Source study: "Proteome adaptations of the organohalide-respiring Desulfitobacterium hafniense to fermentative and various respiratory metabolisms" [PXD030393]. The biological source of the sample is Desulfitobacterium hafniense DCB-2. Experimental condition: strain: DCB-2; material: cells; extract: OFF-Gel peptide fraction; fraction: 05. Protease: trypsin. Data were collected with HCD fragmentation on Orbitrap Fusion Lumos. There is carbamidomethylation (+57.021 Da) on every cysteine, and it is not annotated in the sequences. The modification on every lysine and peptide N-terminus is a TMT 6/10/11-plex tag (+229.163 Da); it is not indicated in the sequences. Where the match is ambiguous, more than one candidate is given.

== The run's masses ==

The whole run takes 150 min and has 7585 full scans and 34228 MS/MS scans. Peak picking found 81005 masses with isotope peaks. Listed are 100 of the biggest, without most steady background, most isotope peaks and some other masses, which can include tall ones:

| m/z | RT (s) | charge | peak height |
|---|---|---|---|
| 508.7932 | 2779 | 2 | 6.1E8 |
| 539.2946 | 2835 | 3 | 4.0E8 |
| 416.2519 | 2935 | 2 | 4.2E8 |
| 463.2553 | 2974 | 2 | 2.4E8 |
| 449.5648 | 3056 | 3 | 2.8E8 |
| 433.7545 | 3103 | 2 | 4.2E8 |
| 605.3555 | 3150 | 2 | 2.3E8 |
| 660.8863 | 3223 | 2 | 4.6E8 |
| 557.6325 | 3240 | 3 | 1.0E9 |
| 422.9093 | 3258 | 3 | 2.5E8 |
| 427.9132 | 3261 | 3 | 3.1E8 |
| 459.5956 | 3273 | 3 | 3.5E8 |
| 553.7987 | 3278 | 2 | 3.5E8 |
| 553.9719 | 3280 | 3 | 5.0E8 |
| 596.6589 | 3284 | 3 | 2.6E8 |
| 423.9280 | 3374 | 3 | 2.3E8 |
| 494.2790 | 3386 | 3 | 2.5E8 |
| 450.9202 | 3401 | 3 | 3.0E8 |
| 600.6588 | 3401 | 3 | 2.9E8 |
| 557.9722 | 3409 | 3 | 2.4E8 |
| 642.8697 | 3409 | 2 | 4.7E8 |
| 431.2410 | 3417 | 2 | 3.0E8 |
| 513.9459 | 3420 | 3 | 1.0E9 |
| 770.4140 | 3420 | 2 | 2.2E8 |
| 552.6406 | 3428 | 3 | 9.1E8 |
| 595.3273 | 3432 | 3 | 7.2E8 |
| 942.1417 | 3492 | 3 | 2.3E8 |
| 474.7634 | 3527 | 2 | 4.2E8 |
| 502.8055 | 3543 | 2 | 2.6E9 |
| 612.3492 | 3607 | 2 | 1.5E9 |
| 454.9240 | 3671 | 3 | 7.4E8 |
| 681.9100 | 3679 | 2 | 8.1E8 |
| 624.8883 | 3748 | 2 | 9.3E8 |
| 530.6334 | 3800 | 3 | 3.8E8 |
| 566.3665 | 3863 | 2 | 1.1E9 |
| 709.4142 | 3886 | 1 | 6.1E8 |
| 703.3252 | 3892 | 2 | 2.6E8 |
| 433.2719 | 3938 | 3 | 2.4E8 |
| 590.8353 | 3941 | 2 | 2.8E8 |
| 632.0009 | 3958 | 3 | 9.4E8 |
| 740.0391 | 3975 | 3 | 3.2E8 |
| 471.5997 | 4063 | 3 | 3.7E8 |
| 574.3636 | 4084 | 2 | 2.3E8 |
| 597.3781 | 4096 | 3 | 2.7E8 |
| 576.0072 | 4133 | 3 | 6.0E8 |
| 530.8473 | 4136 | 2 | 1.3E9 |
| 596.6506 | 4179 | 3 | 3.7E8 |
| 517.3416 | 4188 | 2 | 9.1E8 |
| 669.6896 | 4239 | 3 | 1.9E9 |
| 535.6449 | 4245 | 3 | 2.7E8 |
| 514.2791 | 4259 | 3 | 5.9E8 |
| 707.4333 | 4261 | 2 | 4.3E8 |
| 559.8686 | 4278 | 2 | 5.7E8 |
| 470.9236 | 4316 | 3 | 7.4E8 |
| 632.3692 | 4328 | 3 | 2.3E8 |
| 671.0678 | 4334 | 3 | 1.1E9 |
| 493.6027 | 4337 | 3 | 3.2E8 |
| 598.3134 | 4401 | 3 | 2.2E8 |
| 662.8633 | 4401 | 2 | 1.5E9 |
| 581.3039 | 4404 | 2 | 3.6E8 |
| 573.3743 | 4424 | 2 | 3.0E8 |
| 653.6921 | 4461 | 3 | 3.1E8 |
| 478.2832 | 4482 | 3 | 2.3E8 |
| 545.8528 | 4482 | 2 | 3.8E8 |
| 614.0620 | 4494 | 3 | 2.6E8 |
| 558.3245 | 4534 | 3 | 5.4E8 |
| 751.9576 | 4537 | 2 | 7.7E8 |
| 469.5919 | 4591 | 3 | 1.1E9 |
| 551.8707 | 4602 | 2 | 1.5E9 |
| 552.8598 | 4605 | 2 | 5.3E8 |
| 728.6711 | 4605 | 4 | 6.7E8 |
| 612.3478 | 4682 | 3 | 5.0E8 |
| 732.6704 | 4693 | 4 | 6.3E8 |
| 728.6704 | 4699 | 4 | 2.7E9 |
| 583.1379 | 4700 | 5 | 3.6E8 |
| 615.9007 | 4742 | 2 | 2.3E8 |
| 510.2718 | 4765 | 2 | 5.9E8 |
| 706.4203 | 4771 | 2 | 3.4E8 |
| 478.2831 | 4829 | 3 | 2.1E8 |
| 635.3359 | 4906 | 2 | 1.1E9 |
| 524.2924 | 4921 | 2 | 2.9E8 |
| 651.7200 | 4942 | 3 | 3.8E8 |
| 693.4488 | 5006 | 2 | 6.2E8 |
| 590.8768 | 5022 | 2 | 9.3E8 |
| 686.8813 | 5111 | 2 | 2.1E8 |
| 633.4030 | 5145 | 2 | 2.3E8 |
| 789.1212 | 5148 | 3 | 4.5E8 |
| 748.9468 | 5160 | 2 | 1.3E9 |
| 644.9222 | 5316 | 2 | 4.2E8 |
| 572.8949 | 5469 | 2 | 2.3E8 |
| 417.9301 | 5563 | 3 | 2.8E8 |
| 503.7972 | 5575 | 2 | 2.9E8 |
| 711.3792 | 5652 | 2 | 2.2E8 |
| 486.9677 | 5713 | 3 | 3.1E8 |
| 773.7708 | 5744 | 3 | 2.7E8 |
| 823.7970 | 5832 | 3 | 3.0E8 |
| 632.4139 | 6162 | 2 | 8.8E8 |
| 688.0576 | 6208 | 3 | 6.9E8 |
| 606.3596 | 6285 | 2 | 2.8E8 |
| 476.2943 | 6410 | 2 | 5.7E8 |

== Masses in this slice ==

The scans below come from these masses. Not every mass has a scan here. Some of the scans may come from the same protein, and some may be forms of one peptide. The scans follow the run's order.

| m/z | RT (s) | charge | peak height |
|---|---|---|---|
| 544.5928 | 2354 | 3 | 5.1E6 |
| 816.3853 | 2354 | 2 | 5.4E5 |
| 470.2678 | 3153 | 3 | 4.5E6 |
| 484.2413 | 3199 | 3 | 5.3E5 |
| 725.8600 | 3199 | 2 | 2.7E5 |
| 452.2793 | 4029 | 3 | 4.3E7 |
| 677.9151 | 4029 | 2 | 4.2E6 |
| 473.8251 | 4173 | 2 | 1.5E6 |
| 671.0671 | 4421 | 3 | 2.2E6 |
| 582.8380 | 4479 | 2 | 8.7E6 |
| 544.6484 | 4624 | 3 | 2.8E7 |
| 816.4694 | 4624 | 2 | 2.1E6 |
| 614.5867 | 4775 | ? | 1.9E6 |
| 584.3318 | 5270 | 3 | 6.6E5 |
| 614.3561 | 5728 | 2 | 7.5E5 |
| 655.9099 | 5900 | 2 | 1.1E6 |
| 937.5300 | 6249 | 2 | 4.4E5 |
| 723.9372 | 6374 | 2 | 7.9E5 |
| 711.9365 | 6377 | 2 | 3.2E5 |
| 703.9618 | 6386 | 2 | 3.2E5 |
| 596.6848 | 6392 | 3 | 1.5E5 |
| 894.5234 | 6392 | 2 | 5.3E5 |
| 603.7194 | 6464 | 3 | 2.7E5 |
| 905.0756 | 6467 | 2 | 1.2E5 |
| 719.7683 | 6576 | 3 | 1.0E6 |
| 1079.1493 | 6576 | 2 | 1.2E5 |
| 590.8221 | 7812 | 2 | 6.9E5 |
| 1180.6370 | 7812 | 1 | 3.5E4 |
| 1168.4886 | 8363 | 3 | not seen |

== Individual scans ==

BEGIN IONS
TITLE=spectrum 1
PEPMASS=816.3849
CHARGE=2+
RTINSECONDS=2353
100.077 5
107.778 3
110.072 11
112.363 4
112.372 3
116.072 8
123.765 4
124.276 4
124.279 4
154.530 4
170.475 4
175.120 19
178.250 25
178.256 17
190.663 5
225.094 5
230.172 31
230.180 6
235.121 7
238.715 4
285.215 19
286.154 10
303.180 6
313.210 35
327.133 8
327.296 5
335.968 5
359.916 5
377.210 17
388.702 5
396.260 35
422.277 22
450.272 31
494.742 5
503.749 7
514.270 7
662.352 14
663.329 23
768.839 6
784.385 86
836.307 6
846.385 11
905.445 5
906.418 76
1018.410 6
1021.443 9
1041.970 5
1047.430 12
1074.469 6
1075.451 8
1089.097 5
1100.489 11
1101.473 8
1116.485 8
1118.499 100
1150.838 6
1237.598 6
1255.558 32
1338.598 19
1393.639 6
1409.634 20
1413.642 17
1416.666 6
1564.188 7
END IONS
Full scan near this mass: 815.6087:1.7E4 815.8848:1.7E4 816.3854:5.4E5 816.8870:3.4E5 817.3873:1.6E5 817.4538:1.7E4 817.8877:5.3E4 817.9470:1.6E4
Candidate: M(+15.99)HPDNETCVQR (99%)
From: Uncharacterized protein (Dhaf_4669, B8FXR5)
Fragment ions:
y9	1118.499
prec-64^2	784.385
y7	906.418
y10	1255.558
intact tag	230.172
b2-64	450.272
y5	663.329
y1	175.120
b1	377.210
b4-64	662.352
y9-18	1100.489
Imm-H	110.072
y2-17	286.154
y8	1021.443
internal-PDN	327.133
y9-17	1101.473
b2	514.270
y2	303.180
b10-64	1393.639
b6-64	905.445

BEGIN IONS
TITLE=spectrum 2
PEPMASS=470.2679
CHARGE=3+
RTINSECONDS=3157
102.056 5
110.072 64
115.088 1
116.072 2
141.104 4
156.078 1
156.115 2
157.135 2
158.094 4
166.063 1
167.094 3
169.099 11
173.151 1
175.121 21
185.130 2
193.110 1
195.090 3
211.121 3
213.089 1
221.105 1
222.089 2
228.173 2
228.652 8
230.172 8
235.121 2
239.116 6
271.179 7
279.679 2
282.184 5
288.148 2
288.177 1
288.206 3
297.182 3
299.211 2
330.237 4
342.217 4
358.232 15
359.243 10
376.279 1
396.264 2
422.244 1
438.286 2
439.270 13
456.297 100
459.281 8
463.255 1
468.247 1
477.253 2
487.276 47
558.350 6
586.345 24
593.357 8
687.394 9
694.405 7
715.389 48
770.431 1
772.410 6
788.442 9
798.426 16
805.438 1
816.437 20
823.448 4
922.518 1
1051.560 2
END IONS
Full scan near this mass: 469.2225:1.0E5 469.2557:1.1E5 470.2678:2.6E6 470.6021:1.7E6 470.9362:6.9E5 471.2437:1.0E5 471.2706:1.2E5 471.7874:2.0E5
Candidate: QEVETHPALR (99%)
From: AMP-dependent synthetase/ligase domain-containing protein (Dhaf_3140, B8G0A2)
Fragment ions:
y4	456.297
Imm-H	110.072
b4	715.389
b2	487.276
b3	586.345
y1	175.121
b5	816.437
b5-18	798.426
b1	358.232
y4-17	439.270
internal-PA	169.099
y3	359.243
a5	788.442
a4	687.394
y5	593.357
y4^2	228.652
a2	459.281
intact tag	230.172
y2-17	271.179
y6	694.405
a3	558.350
internal-TH	239.116
internal-PAL	282.184
Imm-E	102.056
y7	823.448
internal-PA-28	141.104
y3-17	342.217
a1	330.237
y1-17	158.094
y2	288.206
internal-TH-28	211.121
y5^2	297.182
y9	1051.560
internal-HP	235.121
y4-18	438.286
internal-AL-28	157.135
internal-AL	185.130
b6^2	477.253
y8	922.518
b6-18^2	468.247
y7-18	805.438
internal-TH-18	221.105

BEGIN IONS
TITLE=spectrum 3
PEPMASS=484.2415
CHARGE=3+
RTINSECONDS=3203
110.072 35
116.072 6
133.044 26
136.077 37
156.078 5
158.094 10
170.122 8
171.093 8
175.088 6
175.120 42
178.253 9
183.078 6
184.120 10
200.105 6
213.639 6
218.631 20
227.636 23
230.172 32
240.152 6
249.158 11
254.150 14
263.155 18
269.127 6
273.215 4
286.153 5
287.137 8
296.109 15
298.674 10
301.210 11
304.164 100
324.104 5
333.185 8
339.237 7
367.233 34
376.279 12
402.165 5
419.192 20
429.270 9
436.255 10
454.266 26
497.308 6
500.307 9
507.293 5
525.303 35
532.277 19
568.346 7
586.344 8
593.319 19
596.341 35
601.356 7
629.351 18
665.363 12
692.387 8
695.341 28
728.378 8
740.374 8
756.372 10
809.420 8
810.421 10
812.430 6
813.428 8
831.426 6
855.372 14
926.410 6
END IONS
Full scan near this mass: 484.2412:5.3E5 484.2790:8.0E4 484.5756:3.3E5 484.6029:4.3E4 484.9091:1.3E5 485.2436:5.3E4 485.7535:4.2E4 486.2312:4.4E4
Candidate: HSAACYIDER (99%)
From: Urocanate reductase (Dhaf_3782, B8FRN8)
Fragment ions:
y2	304.164
y1	175.120
Imm-Y	136.077
Imm-H	110.072
b3	525.303
b4	596.341
b1	367.233
intact tag	230.172
y5	695.341
Imm-C(cam)	133.044
b2	454.266
b2^2	227.636
b2-18^2	218.631
y3	419.192
y4	532.277
b3^2	263.155
internal-CY-28	296.109
y6	855.372
b3-18^2	254.150
b1^2	184.120
b4^2	298.674
b5	756.372
b2-18	436.255
y1-17	158.094
a5	728.378
y2-17	287.137
a1	339.237
a4	568.346
a3	497.308
y7	926.410
b3-18	507.293
y2-18	286.153
y3-17	402.165
internal-CY	324.104

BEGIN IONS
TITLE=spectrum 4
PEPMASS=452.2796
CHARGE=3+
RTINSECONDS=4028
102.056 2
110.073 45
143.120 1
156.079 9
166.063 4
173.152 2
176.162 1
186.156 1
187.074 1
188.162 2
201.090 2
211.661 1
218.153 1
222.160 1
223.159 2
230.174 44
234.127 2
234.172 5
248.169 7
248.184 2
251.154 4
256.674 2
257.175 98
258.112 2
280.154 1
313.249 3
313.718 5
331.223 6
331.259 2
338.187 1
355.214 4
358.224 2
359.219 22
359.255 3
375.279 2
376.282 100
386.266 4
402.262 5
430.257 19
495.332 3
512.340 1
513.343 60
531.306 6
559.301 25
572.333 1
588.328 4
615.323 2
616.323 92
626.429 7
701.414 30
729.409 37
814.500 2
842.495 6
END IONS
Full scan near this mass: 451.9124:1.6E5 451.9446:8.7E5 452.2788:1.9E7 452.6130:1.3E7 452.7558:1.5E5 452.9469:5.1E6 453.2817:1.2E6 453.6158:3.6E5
Candidate: EAEGLIHK (99%)
From: Ribosomal protein uS12 methylthiotransferase RimO (rimO, Q24W37)
Fragment ions:
y1	376.282
y2^2	257.175
b4	616.323
y2	513.343
Imm-H	110.073
intact tag	230.174
b5	729.409
a5	701.414
b3	559.301
b1	359.219
b2	430.257
y3	626.429
a1	331.223
a3	531.306
b6	842.495
a2	402.262
y3^2	313.718
a4	588.328
internal-IH	251.154
y2-18	495.332
y1-17	359.255
internal-AEG	258.112
a6	814.500
Imm-E	102.056
internal-AE	201.090
internal-IH-28	223.159
internal-EG	187.074

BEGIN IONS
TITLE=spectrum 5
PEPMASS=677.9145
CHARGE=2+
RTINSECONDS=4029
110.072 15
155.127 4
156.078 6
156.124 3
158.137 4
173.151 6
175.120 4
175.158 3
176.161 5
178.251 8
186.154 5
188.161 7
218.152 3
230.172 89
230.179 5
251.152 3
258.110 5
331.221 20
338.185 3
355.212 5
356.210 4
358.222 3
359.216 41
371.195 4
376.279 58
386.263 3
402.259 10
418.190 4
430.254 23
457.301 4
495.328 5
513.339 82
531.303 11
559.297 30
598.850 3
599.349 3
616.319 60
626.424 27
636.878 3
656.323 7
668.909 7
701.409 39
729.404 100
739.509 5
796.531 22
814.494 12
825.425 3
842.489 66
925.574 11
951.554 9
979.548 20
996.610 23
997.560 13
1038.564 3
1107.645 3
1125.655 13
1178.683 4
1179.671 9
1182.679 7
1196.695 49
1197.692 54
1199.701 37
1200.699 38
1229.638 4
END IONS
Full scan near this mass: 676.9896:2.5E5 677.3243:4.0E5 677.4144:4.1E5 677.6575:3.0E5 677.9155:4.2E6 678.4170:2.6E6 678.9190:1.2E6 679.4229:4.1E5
The same neutral mass as scan 4, in a different charge state and at about the same time. Recurring here: that scan's b2, b3, b4, b5, b6, y1, y2 and y3.
Candidate: EAEGLIHK (99%)
From: Ribosomal protein uS12 methylthiotransferase RimO (rimO, Q24W37)
Fragment ions:
b5	729.404
intact tag	230.172
y2	513.339
b6	842.489
b4	616.319
y1	376.279
b1	359.216
a5	701.409
b3	559.297
y3	626.424
y7	996.610
b2	430.254
y5	796.531
a1	331.221
b7	979.548
Imm-H	110.072
a6	814.494
y6	925.574
a3	531.303
a2	402.259
a7	951.554
prec-18^2	668.909
internal-AEG	258.110
y2-18	495.328
y4	739.509
internal-AEGL	371.195
internal-IH	251.152

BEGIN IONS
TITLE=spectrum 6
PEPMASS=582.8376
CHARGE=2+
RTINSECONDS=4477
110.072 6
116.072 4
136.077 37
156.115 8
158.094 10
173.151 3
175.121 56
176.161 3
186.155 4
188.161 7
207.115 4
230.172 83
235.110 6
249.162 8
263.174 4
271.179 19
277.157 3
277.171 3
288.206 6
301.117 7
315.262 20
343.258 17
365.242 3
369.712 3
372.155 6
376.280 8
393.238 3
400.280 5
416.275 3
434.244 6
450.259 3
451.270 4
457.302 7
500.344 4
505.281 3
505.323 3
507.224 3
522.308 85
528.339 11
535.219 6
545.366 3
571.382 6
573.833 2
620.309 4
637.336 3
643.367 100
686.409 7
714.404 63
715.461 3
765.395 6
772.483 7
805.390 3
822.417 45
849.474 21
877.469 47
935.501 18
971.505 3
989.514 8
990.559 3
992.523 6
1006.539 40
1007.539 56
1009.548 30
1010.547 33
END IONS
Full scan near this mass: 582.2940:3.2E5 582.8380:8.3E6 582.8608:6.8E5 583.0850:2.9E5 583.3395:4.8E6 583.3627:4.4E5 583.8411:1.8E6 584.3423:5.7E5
Candidate: IGGADAYIR (99%)
From: Ig domain protein (Dhaf_4481, B8FWI4)
Fragment ions:
b5	643.367
y4	522.308
intact tag	230.172
b6	714.404
y1	175.121
b7	877.469
y8	822.417
Imm-Y	136.077
a7	849.474
a1	315.262
y2-17	271.179
b1	343.258
b4	528.339
y1-17	158.094
internal-YI-28	249.162
internal-GGAD	301.117
b3	457.302
a6	686.409
y3-17	434.244
internal-AY	235.110
y7	765.395
y2	288.206
b2	400.280
a4	500.344
y3	451.270
internal-AY-28	207.115
y5-17	620.309
y5	637.336
y8-17	805.390
b8	990.559
y4-17	505.281
internal-YI	277.157
prec-18^2	573.833

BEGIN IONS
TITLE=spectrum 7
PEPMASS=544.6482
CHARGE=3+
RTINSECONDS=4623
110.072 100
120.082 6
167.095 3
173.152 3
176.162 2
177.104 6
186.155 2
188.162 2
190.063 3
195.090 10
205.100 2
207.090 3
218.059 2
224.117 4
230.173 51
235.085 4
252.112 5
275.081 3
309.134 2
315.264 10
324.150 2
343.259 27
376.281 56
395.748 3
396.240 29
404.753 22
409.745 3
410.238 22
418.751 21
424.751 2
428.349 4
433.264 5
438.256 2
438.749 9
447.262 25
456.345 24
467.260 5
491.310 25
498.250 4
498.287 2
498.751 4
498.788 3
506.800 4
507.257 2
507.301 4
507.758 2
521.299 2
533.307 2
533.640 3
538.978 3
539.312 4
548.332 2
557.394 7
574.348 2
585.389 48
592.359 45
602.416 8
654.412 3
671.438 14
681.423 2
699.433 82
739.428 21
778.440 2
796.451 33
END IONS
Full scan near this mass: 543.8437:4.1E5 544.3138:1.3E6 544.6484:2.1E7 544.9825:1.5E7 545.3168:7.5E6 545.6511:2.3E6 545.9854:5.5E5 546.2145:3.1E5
Candidate: LLENHGFTDK (99%)
From: Uncharacterized protein (Dhaf_4669, B8FXR5)
Fragment ions:
Imm-H	110.072
b4	699.433
y1	376.281
intact tag	230.173
b3	585.389
y3	592.359
y5	796.451
b1	343.259
y2	491.310
b6^2	447.262
b2	456.345
b5-17^2	410.238
b5^2	418.751
y4	739.428
a4	671.438
a1	315.264
internal-HG	195.090
b6-17^2	438.749
a3	557.394
internal-GF-28	177.104
Imm-F	120.082
y6^2	467.260
internal-NH	252.112
prec-17^3 iso1	539.312
internal-NH-28	224.117
a2	428.349
internal-HG-28	167.095
prec-17^3	538.978
b5-18^2	409.745
y5-18	778.440
y3-18	574.348
internal-NHG	309.134
b4-18	681.423
b6-18^2	438.256
internal-GF	205.100

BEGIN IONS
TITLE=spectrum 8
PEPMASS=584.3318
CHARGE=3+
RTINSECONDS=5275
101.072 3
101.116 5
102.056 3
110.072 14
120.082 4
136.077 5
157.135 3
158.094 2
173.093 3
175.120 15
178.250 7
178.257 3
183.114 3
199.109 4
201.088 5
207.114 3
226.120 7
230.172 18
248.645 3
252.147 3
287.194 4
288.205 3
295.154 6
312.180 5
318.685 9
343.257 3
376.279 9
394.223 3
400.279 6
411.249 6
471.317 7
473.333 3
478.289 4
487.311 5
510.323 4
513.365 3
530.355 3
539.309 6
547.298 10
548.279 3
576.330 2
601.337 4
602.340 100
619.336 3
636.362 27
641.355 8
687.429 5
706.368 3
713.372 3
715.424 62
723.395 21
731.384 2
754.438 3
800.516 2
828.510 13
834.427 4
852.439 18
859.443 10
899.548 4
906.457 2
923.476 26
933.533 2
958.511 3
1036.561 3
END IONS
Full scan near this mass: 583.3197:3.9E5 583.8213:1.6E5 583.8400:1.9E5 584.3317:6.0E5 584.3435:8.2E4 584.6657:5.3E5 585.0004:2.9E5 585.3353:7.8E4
Candidate: GLSDLLAESPQVHR (99%)
From: Putative sensor with HAMP domain (Dhaf_4590, B8FWU3)
Fragment ions:
b4	602.340
b5	715.424
y5	636.362
y8	923.476
y6	723.395
intact tag	230.172
y7	852.439
y1	175.120
Imm-H	110.072
b6	828.510
y5^2	318.685
internal-PQ	226.120
b2	400.279
y3	411.249
y2-17	295.154
y4	539.309
y2	312.180
internal-AE	201.088
a5	687.429
b3	487.311
b1	287.194
b7	899.548
y7-18	834.427
y5-17	619.336
Imm-E	102.056
internal-AE-28	173.093
y9	1036.561
Imm-Q	101.072
y6-17	706.368
y3-17	394.223
y8-17	906.457
a6	800.516
y1-17	158.094

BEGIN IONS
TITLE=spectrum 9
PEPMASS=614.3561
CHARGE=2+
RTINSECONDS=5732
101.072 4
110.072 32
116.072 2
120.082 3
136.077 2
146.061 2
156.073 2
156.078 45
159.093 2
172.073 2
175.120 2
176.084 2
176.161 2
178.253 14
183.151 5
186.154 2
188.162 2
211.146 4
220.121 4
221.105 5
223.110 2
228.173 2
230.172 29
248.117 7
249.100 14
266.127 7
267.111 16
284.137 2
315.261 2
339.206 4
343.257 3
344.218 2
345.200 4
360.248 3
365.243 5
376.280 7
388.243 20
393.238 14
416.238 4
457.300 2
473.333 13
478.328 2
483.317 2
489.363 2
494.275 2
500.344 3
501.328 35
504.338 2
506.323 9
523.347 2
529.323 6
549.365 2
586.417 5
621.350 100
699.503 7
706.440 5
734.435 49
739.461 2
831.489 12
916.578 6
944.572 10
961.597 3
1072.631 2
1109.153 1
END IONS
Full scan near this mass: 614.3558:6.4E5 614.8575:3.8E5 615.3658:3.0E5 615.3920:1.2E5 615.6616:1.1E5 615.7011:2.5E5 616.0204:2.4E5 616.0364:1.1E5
Candidate: YLDLPLQH (99%)
From: Ribosomal protein uS12 methylthiotransferase RimO (rimO, Q24W37)
Fragment ions:
b3	621.350
b4	734.435
y1	156.078
Imm-H	110.072
intact tag	230.172
y2-17	267.111
b1	393.238
b5	831.489
b6	944.572
b2	506.323
y2-18	266.127
a6	916.578
internal-LP-28	183.151
a1	365.243
a4	706.440
internal-LP	211.146
internal-PLQ	339.206
Imm-Q	101.072
y4	494.275
a2	478.328
Imm-Y	136.077
b7	1072.631
y2	284.137

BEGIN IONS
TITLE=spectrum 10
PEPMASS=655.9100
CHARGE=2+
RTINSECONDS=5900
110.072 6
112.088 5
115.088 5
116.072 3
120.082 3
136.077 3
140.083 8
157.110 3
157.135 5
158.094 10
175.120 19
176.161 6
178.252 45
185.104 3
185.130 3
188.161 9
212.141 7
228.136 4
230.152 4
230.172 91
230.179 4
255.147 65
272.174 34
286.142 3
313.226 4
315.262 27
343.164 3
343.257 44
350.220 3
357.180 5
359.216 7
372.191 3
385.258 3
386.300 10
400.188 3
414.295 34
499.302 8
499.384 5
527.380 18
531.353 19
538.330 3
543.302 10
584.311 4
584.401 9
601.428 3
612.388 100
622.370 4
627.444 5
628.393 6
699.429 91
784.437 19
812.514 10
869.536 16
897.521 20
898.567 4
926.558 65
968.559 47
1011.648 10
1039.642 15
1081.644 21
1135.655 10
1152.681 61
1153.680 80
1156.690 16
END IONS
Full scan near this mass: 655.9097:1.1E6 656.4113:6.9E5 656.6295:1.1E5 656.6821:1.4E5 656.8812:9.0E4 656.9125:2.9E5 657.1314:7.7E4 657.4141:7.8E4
Candidate: LALGDIGGIPR (99%)
From: Hydroxylamine reductase (hcp, B8FWP2)
Fragment ions:
y6	612.388
b5	699.429
intact tag	230.172
b8	926.558
y2-17	255.147
y10	968.559
b1	343.257
b2	414.295
y2	272.174
a1	315.262
y9	897.521
y8	784.437
y1	175.120
b3	527.380
b7	869.536
b9	1039.642
a9	1011.648
a2	386.300
b6	812.514
y1-17	158.094
b4	584.401
y5	499.302
Imm-R-17	112.088
internal-ALGD	357.180
a3	499.384
internal-AL-28	157.135
a8	898.567
internal-IGG	228.136
internal-AL	185.130
internal-GDIG	343.164
y1-18	157.110
internal-LGD	286.142
y3	385.258

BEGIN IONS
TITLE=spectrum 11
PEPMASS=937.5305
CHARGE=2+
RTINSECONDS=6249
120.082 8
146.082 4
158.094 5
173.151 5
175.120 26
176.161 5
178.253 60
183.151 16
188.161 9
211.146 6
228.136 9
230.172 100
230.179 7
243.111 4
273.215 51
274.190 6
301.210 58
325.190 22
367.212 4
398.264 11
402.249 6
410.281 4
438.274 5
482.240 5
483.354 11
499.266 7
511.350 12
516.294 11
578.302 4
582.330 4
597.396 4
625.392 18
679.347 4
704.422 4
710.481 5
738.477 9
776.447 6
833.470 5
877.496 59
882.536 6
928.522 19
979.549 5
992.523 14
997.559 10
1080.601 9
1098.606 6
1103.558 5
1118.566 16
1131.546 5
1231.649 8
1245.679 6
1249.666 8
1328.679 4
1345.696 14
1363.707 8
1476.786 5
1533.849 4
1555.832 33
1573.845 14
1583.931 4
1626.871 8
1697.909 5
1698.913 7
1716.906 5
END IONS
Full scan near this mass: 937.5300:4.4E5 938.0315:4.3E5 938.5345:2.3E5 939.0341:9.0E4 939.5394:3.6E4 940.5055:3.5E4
Candidate: no confident match

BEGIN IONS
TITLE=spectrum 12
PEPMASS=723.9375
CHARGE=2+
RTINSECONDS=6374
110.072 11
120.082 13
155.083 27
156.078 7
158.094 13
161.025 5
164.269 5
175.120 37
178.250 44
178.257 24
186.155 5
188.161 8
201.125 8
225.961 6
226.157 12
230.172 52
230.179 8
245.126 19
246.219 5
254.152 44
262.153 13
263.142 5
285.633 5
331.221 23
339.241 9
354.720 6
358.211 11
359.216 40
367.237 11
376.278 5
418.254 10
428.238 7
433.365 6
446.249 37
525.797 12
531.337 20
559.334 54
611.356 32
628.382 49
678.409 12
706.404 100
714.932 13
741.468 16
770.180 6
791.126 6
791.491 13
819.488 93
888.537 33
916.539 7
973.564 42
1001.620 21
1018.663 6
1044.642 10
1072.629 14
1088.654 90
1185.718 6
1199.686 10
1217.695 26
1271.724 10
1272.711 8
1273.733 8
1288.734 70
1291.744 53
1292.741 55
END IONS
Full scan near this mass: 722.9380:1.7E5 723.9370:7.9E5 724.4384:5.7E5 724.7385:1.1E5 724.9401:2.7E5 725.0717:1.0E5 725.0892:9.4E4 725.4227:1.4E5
Candidate: ESIFLPGVLSR (99%)
From: inorganic diphosphatase (Dhaf_1515, B8FP42)
Fragment ions:
b4	706.404
b5	819.488
y10	1088.654
b3	559.334
intact tag	230.172
y6	628.382
internal-PGV	254.152
b7	973.564
b1	359.216
b2	446.249
y1	175.120
y8	888.537
y6-17	611.356
internal-PG	155.083
a1	331.221
y9	1001.620
a3	531.337
y2-17	245.126
y7	741.468
b8	1072.629
a5	791.491
prec-18^2	714.932
y2	262.153
Imm-F	120.082
y1-17	158.094
a4	678.409
internal-LPGV	367.237
y3-17	358.211
a8	1044.642
a2	418.254
internal-SI	201.125
b6	916.539
b2-18	428.238
b9	1185.718

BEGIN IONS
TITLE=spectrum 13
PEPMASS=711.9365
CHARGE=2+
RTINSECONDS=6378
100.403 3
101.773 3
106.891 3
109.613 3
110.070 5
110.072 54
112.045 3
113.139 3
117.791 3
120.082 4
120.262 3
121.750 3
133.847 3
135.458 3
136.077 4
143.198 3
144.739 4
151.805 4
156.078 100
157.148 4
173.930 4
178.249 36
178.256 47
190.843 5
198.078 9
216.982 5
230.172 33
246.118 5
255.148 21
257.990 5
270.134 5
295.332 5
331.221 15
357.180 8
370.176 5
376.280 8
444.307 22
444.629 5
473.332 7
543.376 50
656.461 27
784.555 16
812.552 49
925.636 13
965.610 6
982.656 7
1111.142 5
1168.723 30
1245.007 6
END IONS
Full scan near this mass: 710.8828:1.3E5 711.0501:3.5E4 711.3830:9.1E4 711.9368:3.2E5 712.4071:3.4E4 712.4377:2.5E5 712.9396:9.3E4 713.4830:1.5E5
Candidate: TLVLGVIGADVH (99%)
From: Glutamate mutase sigma subunit (glmS, Q24SG7)
Fragment ions:
y1	156.078
Imm-H	110.072
b3	543.376
b6	812.552
intact tag	230.172
b10	1168.723
b4	656.461
b2	444.307
y2	255.148
a6	784.555
b1	331.221
b7	925.636
internal-IGAD	357.180
b8	982.656
y3	370.176

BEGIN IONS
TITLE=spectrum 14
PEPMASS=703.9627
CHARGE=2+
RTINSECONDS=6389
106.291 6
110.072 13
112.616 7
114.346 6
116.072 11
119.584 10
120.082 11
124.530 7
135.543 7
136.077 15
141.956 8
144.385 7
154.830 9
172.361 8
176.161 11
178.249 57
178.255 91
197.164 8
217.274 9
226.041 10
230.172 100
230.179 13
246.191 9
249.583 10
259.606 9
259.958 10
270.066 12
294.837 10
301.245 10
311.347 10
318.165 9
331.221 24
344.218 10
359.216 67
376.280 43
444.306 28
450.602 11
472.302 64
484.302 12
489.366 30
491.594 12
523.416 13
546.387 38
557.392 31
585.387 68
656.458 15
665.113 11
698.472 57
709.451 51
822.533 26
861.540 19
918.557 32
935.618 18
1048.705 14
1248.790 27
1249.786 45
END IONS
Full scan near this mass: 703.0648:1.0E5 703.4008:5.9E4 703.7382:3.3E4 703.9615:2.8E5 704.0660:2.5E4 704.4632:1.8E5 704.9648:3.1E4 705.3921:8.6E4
Candidate: ELLIYGLK (99%)
From: Hydroxylamine reductase (hcp, B8FWP2)
Fragment ions:
intact tag	230.172
b3	585.387
b1	359.216
b2	472.302
b4	698.472
y4	709.451
y1	376.280
y3	546.387
b6	918.557
a3	557.392
y2	489.366
a2	444.306
y5	822.533
a1	331.221
b5	861.540
y6	935.618
Imm-Y	136.077
y7	1048.705

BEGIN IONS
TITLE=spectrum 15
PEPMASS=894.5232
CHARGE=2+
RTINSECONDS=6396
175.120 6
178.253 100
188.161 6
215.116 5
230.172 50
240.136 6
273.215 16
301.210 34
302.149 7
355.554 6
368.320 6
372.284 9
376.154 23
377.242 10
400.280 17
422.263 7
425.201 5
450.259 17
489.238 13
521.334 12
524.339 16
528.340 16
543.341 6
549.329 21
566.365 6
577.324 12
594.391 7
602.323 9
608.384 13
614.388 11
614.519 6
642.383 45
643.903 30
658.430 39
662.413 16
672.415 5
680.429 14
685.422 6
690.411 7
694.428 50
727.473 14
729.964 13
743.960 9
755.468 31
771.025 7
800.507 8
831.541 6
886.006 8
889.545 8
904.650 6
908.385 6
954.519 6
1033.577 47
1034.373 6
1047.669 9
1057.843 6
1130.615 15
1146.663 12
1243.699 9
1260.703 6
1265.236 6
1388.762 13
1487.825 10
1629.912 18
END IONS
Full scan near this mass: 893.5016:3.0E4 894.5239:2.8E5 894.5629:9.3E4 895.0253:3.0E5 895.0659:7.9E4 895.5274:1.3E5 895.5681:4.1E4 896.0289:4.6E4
Candidate: AVQNIPYDIILSGR (99%)
From: Electron transfer flavoprotein subunit beta (Dhaf_4535, B8FWN8)
Fragment ions:
intact tag	230.172
y9	1033.577
b4	642.383
y6	658.430
b1	301.210
b5	755.468
internal-PYD	376.154
b2	400.280
a1	273.215
b3	528.340
b8	1130.615
a5	727.473
y12	1388.762
internal-IPYD	489.238
y10	1146.663
a4	614.388
y13	1487.825
internal-PYDII	602.323
b9	1243.699
a2	372.284
prec-17^2	886.006
y3-17	302.149
y11	1260.703
y1	175.120
y2-17	215.116

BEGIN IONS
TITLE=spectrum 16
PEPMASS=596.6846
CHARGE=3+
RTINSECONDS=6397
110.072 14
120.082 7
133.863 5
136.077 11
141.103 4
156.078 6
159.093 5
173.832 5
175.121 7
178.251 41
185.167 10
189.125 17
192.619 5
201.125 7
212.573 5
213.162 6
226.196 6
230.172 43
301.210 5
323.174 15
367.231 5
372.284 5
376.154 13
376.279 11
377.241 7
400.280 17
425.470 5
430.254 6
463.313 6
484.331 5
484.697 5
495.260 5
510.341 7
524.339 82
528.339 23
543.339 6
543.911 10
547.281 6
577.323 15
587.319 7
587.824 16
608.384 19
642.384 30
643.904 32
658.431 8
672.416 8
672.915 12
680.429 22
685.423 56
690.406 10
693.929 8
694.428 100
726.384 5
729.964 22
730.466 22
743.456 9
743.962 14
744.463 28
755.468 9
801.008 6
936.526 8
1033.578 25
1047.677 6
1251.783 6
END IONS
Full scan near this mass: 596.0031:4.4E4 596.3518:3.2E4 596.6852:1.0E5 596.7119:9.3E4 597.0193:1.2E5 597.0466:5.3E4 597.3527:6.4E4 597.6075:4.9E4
Same neutral mass as scan 15, at another charge and at about the same time. The peaks in common include that scan's b1, b2, b3, b4, b5, y1, y6 and y9.
Candidate: AVQNIPYDIILSGR (99%)
From: Electron transfer flavoprotein subunit beta (Dhaf_4535, B8FWN8)
Fragment ions:
intact tag	230.172
b4	642.384
y9	1033.578
b3	528.339
b2	400.280
Imm-Y	136.077
b5	755.468
y6	658.431
y8	936.526
y1	175.121
b1	301.210
a2	372.284

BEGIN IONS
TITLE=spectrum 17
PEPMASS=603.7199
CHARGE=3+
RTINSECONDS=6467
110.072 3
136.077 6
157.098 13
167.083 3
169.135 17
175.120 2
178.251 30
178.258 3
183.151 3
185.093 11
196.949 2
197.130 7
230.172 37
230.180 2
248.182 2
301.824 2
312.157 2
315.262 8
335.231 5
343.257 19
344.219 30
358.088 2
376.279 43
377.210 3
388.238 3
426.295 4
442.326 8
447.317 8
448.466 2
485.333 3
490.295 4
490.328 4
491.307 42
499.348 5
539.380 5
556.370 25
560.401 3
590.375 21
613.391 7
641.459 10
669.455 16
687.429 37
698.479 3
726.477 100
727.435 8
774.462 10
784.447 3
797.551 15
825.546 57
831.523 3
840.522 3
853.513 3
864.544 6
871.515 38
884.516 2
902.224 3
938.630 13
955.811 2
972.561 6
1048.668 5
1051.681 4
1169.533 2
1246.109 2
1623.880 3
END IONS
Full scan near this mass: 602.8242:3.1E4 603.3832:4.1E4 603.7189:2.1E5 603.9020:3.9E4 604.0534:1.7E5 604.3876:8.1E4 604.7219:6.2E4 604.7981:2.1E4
Candidate: IVGGLGVIPSPVDK (99%)
From: Ig domain protein (Dhaf_4481, B8FWI4)
Fragment ions:
b6	726.477
b7	825.546
y1	376.279
y2	491.307
y6	871.515
intact tag	230.172
y4	687.429
y4^2	344.219
b4	556.370
y3	590.375
b1	343.257
internal-PV-28	169.135
b5	669.455
a7	797.551
internal-VG	157.098
b8	938.630
internal-PS	185.093
y5	774.462
a5	641.459
b2	442.326
a1	315.262
internal-PV	197.130
b3	499.348
y6-18	853.513
a6	698.479
internal-PS-18	167.083
internal-PVD	312.157

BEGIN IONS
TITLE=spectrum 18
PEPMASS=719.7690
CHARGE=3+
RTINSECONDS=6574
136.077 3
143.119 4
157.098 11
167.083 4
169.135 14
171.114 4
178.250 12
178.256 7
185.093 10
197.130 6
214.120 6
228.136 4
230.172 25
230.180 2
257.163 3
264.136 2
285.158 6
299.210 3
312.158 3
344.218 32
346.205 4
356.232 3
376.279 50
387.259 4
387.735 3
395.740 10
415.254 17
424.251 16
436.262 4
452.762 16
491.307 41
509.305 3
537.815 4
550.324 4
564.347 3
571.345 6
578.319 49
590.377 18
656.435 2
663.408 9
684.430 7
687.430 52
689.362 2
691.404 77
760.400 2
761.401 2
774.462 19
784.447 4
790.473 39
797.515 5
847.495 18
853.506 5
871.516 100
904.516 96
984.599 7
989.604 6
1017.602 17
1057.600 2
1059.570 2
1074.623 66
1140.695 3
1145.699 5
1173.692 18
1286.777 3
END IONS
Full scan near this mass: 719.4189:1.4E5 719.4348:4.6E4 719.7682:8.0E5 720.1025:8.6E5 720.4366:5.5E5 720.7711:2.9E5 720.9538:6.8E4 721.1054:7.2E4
Compared with scan 17, the neutral mass is about 348.15 Da heavier. The peaks in common include that scan's y1, y2, y3, y4, y5 and y6. Shifted by that mass: scan 17's b1 to 691.404 (b4 here), b2 to 790.473 (b5 here), b3 to 847.495 (b6 here), b4 to 904.516 (b7 here), b5 to 1017.602 (b8 here).
Candidate: NAYIVGGLGVIPSPVDK (99%)
From: Ig domain protein (Dhaf_4481, B8FWI4)
Fragment ions:
y6	871.516
b7	904.516
b4	691.404
b9	1074.623
y4	687.430
y1	376.279
b3	578.319
y2	491.307
b5	790.473
b1	344.218
intact tag	230.172
y5	774.462
y3	590.377
b6	847.495
b10	1173.692
b8	1017.602
b2	415.254
internal-PV-28	169.135
internal-VG	157.098
internal-PS	185.093
a4	663.408
y7	984.599
a8	989.604
internal-VGG	214.120
internal-PV	197.130
internal-GGLG	285.158
a10	1145.699
y6-18	853.506
a2	387.259
y6^2	436.262
a3	550.324
internal-GGL	228.136
internal-GL-28	143.119
internal-PS-18	167.083
internal-GL	171.114
Imm-Y	136.077
y5^2	387.735
b11	1286.777
y9	1140.695
internal-PVD	312.158
b9-17	1057.600

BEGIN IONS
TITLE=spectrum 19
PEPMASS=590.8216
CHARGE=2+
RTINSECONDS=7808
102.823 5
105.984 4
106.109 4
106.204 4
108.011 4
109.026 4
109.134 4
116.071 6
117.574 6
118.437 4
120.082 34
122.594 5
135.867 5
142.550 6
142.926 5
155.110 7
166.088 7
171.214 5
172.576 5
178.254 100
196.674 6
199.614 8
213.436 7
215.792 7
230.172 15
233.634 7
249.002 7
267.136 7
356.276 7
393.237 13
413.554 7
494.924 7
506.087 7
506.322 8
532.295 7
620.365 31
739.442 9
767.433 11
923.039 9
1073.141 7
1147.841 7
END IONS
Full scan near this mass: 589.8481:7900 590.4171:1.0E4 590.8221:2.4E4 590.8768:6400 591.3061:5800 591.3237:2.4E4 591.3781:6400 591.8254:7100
Candidate: YLNFFTF (99%)
From: Tyrosine--tRNA ligase (tyrS, B8G0N6)
Fragment ions:
Imm-F	120.082
b3	620.365
intact tag	230.172
b1	393.237
b4	767.433
a4	739.442
b2	506.322
y1	166.088
y2	267.136

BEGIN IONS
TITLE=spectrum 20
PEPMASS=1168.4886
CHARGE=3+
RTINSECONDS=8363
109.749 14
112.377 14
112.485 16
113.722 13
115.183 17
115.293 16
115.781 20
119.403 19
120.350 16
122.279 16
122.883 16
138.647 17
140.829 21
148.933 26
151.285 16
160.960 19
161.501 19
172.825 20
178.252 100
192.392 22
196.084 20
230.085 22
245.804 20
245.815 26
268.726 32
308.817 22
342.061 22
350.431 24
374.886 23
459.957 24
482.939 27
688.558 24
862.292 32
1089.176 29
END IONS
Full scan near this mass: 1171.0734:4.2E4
Candidate: no reliable match

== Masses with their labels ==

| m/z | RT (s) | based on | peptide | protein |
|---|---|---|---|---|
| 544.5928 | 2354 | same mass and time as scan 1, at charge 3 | M(+15.99)HPDNETCVQR | Uncharacterized protein (B8FXR5) |
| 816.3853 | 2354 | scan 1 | M(+15.99)HPDNETCVQR | Uncharacterized protein (B8FXR5) |
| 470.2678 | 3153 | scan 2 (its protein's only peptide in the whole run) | QEVETHPALR | AMP-dependent synthetase/ligase domain-containing protein (B8G0A2) (rests on one peptide) |
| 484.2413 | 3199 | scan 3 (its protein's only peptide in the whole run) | HSAACYIDER | Urocanate reductase (B8FRN8) (rests on one peptide) |
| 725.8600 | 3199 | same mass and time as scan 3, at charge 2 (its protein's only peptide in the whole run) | HSAACYIDER | Urocanate reductase (B8FRN8) (rests on one peptide) |
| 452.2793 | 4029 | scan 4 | EAEGLIHK | rimO |
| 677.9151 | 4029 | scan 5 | EAEGLIHK | rimO |
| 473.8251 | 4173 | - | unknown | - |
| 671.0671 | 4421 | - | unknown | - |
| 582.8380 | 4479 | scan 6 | IGGADAYIR | Ig domain protein (B8FWI4) |
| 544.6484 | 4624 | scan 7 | LLENHGFTDK | Uncharacterized protein (B8FXR5) |
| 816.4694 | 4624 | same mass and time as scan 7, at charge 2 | LLENHGFTDK | Uncharacterized protein (B8FXR5) |
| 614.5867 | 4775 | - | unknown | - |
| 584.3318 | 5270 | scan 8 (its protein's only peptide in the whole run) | GLSDLLAESPQVHR | Putative sensor with HAMP domain (B8FWU3) (rests on one peptide) |
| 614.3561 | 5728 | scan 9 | YLDLPLQH | rimO |
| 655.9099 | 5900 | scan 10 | LALGDIGGIPR | hcp |
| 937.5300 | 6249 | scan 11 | unknown | - |
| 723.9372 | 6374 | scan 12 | ESIFLPGVLSR | inorganic diphosphatase (B8FP42) |
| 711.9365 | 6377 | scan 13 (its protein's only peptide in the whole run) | TLVLGVIGADVH | glmS (rests on one peptide) |
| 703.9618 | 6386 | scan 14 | ELLIYGLK | hcp |
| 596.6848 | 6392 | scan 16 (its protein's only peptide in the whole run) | AVQNIPYDIILSGR | Electron transfer flavoprotein subunit beta (B8FWN8) (rests on one peptide) |
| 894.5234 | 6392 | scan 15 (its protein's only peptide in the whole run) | AVQNIPYDIILSGR | Electron transfer flavoprotein subunit beta (B8FWN8) (rests on one peptide) |
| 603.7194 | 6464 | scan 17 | IVGGLGVIPSPVDK | Ig domain protein (B8FWI4) |
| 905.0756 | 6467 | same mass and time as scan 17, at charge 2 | IVGGLGVIPSPVDK | Ig domain protein (B8FWI4) |
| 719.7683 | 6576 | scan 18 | NAYIVGGLGVIPSPVDK | Ig domain protein (B8FWI4) |
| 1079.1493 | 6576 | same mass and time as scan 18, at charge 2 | NAYIVGGLGVIPSPVDK | Ig domain protein (B8FWI4) |
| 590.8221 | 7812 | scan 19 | YLNFFTF | tyrS |
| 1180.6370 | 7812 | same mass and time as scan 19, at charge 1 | YLNFFTF | tyrS |
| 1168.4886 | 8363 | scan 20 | unknown | - |

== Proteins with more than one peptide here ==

- Scans 1 and 7: 2 peptides of Uncharacterized protein (Dhaf_4669, B8FXR5). These scans cover residues 1-11 and 97-106 of its 121 residues.
- Scans 4, 5 and 9: 2 peptides of Ribosomal protein uS12 methylthiotransferase RimO (rimO, Q24W37). These scans cover residues 261-268 and 285-292 of its 445 residues.
- Scans 6, 17 and 18: 3 peptides of Ig domain protein (Dhaf_4481, B8FWI4). These scans cover residues 106-122 and 228-236 of its 637 residues.
- Scans 10 and 14: 2 peptides of Hydroxylamine reductase (hcp, B8FWP2). These scans cover residues 147-154 and 439-449 of its 549 residues.